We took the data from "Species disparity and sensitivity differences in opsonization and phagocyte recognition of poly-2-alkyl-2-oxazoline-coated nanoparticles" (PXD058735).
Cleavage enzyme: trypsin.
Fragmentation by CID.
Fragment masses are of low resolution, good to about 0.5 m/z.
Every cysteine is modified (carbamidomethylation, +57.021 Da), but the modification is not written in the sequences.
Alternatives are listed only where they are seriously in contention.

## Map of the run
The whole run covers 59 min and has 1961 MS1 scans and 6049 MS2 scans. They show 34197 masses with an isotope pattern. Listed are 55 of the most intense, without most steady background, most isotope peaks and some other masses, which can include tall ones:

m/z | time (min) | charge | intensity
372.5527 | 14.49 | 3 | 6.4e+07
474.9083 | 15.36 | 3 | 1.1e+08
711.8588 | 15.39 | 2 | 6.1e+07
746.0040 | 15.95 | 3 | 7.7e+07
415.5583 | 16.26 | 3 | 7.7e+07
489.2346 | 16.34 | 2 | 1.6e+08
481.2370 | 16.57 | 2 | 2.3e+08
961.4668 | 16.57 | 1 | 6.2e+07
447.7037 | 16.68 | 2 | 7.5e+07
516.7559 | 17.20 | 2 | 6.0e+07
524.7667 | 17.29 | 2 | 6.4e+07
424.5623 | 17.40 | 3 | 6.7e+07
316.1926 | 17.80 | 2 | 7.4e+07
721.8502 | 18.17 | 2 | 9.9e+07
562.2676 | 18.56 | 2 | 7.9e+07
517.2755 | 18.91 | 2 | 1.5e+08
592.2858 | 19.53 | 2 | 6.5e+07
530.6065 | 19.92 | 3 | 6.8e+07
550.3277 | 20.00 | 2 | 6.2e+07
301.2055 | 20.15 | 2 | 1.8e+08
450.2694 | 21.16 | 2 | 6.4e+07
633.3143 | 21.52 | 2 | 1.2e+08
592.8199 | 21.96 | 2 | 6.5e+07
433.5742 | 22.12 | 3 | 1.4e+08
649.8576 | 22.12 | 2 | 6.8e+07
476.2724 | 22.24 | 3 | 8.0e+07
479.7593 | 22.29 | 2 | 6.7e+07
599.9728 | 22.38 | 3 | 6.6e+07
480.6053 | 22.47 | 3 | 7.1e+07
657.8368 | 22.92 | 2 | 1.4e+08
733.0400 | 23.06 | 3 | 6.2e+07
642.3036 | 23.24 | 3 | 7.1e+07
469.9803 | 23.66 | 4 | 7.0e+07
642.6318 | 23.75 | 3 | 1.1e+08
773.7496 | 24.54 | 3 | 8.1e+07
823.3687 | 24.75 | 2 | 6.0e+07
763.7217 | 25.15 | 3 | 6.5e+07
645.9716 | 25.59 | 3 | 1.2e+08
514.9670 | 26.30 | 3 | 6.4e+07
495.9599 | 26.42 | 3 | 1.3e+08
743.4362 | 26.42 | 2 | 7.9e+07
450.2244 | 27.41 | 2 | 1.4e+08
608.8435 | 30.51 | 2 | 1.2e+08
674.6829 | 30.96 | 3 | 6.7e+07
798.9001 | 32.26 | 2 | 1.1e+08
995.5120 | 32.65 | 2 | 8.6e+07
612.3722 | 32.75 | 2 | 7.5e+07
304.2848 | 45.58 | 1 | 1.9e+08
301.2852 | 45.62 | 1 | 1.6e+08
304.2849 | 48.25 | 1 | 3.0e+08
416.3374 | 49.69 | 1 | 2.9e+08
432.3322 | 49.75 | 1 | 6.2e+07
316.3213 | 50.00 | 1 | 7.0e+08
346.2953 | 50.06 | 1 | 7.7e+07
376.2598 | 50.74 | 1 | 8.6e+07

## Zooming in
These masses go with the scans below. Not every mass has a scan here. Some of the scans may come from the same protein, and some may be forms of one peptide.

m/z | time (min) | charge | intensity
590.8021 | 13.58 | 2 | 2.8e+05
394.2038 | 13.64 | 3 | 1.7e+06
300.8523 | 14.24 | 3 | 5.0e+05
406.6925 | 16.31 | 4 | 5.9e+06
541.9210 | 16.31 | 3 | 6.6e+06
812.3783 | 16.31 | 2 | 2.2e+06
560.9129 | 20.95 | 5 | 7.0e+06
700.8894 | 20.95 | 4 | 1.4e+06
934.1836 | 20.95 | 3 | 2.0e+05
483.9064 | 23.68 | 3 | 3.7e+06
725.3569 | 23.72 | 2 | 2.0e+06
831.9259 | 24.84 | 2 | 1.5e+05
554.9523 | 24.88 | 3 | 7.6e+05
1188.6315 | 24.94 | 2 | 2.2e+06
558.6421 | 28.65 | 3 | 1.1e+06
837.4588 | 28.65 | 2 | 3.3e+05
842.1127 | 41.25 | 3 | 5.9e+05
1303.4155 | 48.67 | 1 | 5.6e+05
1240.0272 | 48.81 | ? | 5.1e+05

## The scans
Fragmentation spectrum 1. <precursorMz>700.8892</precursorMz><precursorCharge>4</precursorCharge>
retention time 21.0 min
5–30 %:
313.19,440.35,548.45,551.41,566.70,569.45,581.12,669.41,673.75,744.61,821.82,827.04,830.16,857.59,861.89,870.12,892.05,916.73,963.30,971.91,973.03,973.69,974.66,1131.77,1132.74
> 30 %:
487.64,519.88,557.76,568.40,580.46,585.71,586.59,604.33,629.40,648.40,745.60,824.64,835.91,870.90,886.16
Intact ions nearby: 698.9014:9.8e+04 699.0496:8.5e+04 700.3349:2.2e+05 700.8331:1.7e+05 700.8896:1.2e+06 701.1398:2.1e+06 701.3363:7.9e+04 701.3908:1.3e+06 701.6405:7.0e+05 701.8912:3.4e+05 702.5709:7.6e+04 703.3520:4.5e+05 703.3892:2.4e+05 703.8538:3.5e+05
Matched peaks:
- 487.64: b13^3+ or y9^2+
- 568.40: y5
- 629.40: b18^3+
- 519.88: b14^3+
- 648.40: b19^3+
- 586.59: b16^3+
- 557.76: b15^3+
- 835.91: b15^2+
- 971.91: b19^2+
- 870.12: b16-H2O^2+
- 551.41: y5-NH3
- 548.45: b9^2+
- 569.45: y5 isotope
- 973.69: y9
- 1131.77: y11
- 916.73: y8
- 861.89: b24^3+
- 313.19: b2
- 1132.74: y11 isotope
Best candidate: RREEAPSLRPVAPPISAGGYQPRPAK
Probability correct: 90%
Protein: Fibrinogen beta chain (A0A480TMT6, Sus scrofa)

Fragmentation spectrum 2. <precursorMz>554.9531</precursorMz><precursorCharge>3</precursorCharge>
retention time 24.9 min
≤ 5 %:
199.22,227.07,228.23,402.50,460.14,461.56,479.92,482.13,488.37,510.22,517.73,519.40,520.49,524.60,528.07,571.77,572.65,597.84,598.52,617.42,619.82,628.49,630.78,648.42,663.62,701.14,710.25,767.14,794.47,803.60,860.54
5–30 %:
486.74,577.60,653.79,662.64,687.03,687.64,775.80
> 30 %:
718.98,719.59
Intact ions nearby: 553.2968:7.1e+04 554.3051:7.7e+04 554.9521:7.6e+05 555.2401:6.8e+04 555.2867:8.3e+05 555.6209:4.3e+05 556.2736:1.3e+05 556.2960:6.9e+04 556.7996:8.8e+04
Matched peaks:
- 718.98: y12^2+
- 662.64: y11^2+
- 775.80: y13^2+
- 227.07: b2
- 597.84: y10^2+
- 488.37: y5
- 199.22: a2
- 524.60: y9^2+
- 803.60: y7
- 402.50: y7^2+
Best candidate: LLIEM(ox)EDWEGGKVK
Probability correct: 99%
Protein: Fibrinogen beta chain (A0A480TMT6, Sus scrofa)

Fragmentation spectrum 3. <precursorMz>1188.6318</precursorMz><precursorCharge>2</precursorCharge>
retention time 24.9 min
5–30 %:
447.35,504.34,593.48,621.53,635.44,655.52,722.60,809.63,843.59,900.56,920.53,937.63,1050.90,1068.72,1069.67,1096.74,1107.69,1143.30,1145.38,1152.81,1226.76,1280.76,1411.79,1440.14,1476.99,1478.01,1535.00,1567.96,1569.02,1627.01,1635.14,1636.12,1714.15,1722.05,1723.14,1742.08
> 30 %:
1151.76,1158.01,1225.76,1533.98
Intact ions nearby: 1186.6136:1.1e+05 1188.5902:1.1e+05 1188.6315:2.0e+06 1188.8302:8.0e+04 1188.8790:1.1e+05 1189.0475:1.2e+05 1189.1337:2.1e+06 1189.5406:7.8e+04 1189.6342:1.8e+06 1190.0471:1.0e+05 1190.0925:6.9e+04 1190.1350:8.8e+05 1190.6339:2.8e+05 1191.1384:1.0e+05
Matched peaks: -
Best candidate: no reliable match

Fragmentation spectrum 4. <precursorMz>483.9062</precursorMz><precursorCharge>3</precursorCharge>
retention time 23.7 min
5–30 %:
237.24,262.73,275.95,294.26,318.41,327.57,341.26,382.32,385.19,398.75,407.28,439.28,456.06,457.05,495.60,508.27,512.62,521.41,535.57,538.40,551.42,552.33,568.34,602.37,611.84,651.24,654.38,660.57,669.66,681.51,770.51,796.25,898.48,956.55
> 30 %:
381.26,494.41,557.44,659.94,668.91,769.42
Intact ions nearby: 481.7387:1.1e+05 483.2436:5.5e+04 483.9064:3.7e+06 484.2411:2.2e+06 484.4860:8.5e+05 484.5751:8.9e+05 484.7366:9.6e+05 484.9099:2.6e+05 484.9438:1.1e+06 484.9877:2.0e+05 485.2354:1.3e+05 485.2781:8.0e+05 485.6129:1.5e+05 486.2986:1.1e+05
Matched peaks:
- 381.26: y3
- 668.91: y11^2+
- 494.41: y4
- 769.42: y6
- 659.94: y11-H2O^2+
- 654.38: y5
- 398.75: b7^2+
- 681.51: b6
- 552.33: b5
- 770.51: y6 isotope
- 439.28: b4
- 385.19: y6^2+
- 294.26: y2
- 956.55: b8
- 898.48: y7
- 382.32: y3 isotope
- 341.26: b6^2+
- 495.60: y4 isotope
- 535.57: b9^2+
Best candidate: ISHTLEDCISFK
Probability correct: 99%
Protein: Complement C3 (C3, P01025, Sus scrofa)

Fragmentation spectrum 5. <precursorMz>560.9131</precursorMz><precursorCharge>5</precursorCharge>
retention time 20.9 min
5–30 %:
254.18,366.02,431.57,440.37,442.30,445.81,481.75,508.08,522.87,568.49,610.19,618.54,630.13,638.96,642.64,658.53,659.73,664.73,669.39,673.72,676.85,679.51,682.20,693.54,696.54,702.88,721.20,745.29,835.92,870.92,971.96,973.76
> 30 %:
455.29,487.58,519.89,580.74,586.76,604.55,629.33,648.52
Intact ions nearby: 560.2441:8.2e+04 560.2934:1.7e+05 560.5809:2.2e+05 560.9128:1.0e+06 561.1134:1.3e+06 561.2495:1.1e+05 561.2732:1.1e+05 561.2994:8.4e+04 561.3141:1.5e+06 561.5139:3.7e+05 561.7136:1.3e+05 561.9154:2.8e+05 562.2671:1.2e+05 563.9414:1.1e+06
Same neutral mass as scan 1, in a different charge state and at about the same time. Recurring here: scan 1's b14^3+, b15^2+, b16^3+, b18^3+, b19^2+, b19^3+, y5 and y9.
Matched peaks:
- 648.52: b19^3+
- 487.58: b13^3+ or y9^2+
- 586.76: b16^3+
- 629.33: b18^3+
- 519.89: b14^3+
- 682.20: b12^2+ or y20-H2O^3+
- 835.92: b15^2+
- 568.49: y5
- 610.19: b17^3+
- 745.29: b21^3+
- 971.96: b19^2+
- 522.87: y10^2+
- 442.30: b3
- 973.76: y9
- 679.51: y6-NH3
- 696.54: y6
Best candidate: RREEAPSLRPVAPPISAGGYQPRPAK
Probability correct: 95%
Protein: Fibrinogen beta chain (A0A480TMT6, Sus scrofa)

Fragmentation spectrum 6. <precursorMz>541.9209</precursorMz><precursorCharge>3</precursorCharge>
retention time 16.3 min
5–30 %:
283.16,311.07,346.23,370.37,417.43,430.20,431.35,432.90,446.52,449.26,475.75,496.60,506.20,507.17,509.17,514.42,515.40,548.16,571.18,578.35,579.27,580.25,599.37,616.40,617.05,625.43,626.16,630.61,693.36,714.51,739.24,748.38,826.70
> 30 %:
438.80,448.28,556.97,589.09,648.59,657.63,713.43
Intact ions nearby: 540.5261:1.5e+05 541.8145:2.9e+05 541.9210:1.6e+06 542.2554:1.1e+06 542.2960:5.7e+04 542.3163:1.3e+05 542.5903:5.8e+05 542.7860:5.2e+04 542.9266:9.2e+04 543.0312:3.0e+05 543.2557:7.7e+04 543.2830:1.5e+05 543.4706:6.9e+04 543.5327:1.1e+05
Matched peaks:
- 589.09: y10^2+
- 657.63: y11^2+
- 438.80: y11^3+
- 448.28: b3
- 430.20: b3-H2O
- 283.16: a2
- 578.35: y5
- 626.16: b10^2+
- 311.07: b2
- 449.26: b3 isotope
- 475.75: y8^2+
- 693.36: y6
- 579.27: y5 isotope
- 431.35: b3-H2O isotope
Best candidate: FYHPEKEDGM(ox)LNK
Probability correct: 99%
Protein: Complement C3 (C3, P01025, Sus scrofa)

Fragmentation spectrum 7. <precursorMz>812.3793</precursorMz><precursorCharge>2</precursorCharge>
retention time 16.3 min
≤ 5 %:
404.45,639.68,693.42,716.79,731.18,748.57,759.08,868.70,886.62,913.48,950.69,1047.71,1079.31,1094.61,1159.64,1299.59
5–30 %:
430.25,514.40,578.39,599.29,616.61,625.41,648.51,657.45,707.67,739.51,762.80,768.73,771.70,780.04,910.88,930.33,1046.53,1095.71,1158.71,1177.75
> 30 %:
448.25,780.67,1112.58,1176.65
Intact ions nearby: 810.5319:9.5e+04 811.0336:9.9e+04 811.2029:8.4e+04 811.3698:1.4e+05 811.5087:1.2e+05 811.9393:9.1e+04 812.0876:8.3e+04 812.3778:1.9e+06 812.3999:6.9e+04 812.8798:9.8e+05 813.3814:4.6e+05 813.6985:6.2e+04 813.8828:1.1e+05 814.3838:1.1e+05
The same neutral mass as scan 6, at another charge and at about the same time. Recurring here: scan 6's b3, y5, y6 and y11^2+.
Matched peaks:
- 1176.65: y10
- 448.25: b3
- 648.51: y11-H2O^2+
- 430.25: b3-H2O
- 657.45: y11^2+
- 1046.53: b8
- 578.39: y5
- 1158.71: y10-H2O
- 1177.75: y10 isotope
- 693.42: y6
- 913.48: b7-H2O
- 950.69: y8
- 1047.71: b8 isotope
Best candidate: FYHPEKEDGM(ox)LNK
Probability correct: 99%
Protein: Complement C3 (C3, P01025, Sus scrofa)

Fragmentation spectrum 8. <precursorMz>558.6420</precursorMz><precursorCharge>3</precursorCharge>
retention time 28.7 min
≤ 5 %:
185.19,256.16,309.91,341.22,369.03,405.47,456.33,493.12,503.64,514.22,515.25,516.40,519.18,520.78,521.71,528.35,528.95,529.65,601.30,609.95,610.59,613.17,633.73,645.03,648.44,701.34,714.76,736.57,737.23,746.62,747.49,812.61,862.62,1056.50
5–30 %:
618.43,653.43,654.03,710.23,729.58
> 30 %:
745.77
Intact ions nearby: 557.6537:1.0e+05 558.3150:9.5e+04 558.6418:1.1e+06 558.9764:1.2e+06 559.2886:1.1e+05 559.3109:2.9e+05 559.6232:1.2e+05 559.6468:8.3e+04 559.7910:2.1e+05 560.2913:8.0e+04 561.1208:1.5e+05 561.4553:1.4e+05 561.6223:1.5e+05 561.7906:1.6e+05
Matched peaks:
- 745.77: y13^2+
- 710.23: y12^2+
- 653.43: y11^2+
- 618.43: y5
- 729.58: y6-H2O
- 609.95: y10^2+
- 736.57: y13-H2O^2+
- 185.19: b2
- 309.91: y5^2+
Best candidate: ALALSDKLDEPFLNK
Probability correct: 99%
Protein: Complement C3 (C3, P01025, Sus scrofa)

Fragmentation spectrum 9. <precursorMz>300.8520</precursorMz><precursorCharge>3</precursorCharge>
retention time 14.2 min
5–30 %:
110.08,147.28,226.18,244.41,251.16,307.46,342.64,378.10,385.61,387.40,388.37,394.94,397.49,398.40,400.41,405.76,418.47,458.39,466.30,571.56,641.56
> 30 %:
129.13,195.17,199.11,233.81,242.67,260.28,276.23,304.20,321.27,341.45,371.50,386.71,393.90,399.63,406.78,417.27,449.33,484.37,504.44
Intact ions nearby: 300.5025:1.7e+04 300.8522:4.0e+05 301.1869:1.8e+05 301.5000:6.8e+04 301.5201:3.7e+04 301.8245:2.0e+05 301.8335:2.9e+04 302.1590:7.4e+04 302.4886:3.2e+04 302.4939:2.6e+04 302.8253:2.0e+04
Matched peaks:
- 304.20: b2
- 417.27: b3
- 321.27: b5^2+
- 484.37: y4
- 260.28: y2
- 242.67: y4^2+
- 129.13: a1 or y1-H2O
- 276.23: a2
- 504.44: b4
- 110.08: immonium H
- 397.49: y3
- 378.10: b6^2+
- 147.28: y1
- 641.56: b5
Best candidate: RFISHIK
Probability correct: 98%
Protein: Complement C3 (C3, P01025, Sus scrofa)

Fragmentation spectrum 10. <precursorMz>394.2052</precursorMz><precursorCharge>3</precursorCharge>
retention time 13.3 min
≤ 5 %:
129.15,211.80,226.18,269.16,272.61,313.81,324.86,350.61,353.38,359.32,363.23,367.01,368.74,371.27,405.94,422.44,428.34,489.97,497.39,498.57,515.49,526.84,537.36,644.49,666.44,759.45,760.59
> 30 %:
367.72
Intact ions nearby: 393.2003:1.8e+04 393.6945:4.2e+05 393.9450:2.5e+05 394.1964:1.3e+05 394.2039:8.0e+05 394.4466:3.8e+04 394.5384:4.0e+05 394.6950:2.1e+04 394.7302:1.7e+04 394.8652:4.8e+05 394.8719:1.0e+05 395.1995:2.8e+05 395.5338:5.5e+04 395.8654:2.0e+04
Matched peaks:
- 428.34: b4
- 537.36: y4
- 211.80: y3^2+
- 497.39: b5-H2O
- 515.49: b5
- 405.94: y7^2+
- 498.57: b5-H2O isotope
- 759.45: b7
- 666.44: y5
Best candidate: RVDGSEDFKK
Probability correct: 95%
Protein: Fibrinogen gamma chain (FGG, A0A8D1JIK3, Sus scrofa)

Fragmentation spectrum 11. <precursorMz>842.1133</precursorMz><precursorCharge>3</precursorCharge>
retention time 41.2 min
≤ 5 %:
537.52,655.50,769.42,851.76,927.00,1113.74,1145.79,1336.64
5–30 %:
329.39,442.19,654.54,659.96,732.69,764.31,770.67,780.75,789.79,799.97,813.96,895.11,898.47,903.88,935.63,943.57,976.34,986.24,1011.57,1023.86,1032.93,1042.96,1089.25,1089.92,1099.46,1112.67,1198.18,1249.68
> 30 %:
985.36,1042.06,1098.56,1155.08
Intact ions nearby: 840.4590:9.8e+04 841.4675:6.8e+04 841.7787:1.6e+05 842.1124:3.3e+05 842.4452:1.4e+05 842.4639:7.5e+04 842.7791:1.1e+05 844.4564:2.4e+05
Matched peaks:
- 1098.56: y18^2+
- 985.36: y16^2+
- 1155.08: y19^2+
- 1032.93: y17-H2O^2+ or y17-NH3^2+
- 976.34: y16-H2O^2+
- 654.54: y5
- 1089.25: y18-H2O^2+
- 789.79: y13^2+
- 903.88: y15^2+
- 764.31: y19-H2O^3+
- 1112.67: y9
- 898.47: y7
- 1011.57: y8
- 780.75: y13-H2O^2+
- 659.96: y11-H2O^2+
- 329.39: b3
- 1249.68: y10
- 935.63: b16^2+
- 732.69: y18^3+
- 1145.79: y19-H2O^2+
- 1113.74: y9 isotope
- 769.42: y6
- 537.52: b5-H2O
- 1336.64: y11
- 655.50: y5 isotope
Best candidate: NTLIIYLDKISHTLEDCISFK isolated at M+1
Probability correct: 98%
Protein: Complement C3 (C3, P01025, Sus scrofa)

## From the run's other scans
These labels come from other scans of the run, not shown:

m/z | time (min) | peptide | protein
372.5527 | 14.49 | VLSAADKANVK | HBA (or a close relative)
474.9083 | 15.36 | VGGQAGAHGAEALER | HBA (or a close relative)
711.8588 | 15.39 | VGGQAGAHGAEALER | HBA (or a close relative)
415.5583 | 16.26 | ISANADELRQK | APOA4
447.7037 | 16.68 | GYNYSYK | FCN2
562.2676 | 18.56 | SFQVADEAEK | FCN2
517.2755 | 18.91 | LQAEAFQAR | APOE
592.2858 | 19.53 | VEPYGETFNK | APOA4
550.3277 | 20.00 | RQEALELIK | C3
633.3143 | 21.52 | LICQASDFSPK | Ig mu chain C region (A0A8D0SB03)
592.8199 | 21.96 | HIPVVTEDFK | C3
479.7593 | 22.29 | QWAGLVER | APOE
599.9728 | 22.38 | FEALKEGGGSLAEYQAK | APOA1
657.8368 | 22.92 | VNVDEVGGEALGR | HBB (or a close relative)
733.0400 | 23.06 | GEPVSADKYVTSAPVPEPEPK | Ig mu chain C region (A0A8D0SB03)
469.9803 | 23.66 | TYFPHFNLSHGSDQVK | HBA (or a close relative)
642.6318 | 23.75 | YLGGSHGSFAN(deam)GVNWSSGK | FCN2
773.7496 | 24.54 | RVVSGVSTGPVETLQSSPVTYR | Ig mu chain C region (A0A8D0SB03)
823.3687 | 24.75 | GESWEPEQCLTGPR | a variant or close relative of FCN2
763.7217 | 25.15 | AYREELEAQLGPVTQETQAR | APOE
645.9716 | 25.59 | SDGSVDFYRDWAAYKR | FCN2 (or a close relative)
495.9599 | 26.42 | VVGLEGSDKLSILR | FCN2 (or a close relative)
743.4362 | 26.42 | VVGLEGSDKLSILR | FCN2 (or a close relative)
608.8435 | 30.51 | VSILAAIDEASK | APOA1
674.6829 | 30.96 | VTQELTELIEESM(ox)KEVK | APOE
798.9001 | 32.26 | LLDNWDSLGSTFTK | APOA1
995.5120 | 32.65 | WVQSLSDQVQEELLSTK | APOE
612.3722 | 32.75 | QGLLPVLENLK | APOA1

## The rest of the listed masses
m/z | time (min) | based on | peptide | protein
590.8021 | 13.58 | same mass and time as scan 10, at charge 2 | RVDGSEDFKK | FGG
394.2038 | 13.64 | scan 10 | RVDGSEDFKK | FGG
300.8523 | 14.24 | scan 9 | RFISHIK | C3
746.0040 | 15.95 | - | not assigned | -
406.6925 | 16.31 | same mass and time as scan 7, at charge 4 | FYHPEKEDGM(ox)LNK | C3
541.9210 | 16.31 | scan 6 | FYHPEKEDGM(ox)LNK | C3
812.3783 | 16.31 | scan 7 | FYHPEKEDGM(ox)LNK | C3
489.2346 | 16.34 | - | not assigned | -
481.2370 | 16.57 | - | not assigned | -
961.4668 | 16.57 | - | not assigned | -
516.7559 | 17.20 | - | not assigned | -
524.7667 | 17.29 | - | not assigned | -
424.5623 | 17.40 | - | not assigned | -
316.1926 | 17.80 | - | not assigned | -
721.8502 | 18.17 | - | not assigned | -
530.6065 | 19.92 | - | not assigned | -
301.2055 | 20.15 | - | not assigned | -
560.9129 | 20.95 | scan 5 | RREEAPSLRPVAPPISAGGYQPRPAK | Fibrinogen beta chain (A0A480TMT6)
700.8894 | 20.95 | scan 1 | RREEAPSLRPVAPPISAGGYQPRPAK | Fibrinogen beta chain (A0A480TMT6)
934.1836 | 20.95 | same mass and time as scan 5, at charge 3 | RREEAPSLRPVAPPISAGGYQPRPAK | Fibrinogen beta chain (A0A480TMT6)
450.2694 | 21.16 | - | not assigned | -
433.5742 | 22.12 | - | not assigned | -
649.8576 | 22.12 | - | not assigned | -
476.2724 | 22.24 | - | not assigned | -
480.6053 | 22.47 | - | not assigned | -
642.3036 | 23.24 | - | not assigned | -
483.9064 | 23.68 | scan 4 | ISHTLEDCISFK | C3
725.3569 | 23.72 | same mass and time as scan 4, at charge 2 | ISHTLEDCISFK | C3
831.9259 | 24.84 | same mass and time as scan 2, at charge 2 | LLIEM(ox)EDWEGGKVK | Fibrinogen beta chain (A0A480TMT6)
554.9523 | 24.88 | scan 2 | LLIEM(ox)EDWEGGKVK | Fibrinogen beta chain (A0A480TMT6)
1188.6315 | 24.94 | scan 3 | not assigned | -
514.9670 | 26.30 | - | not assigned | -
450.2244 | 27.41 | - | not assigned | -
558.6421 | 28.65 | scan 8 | ALALSDKLDEPFLNK | C3
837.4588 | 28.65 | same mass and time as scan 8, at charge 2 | ALALSDKLDEPFLNK | C3
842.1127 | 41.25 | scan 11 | NTLIIYLDKISHTLEDCISFK isolated at M+1 | C3
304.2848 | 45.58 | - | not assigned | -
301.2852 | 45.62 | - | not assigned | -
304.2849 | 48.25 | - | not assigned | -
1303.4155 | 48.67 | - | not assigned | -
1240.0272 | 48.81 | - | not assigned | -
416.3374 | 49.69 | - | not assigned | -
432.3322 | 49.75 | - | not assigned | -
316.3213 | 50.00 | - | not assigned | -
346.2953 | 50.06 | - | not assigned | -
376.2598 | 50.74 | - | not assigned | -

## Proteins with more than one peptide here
- Scans 1, 2 and 5: 2 peptides of Fibrinogen beta chain (A0A480TMT6, Sus scrofa). These scans cover residues 56-81 and 344-357 of its 495 residues.
- Scans 4, 6, 7, 8, 9 and 11: 5 peptides of Complement C3 (C3, P01025, Sus scrofa). These scans cover residues 1193-1207, 1440-1460, 1490-1502 and 1581-1587 of its 1661 residues.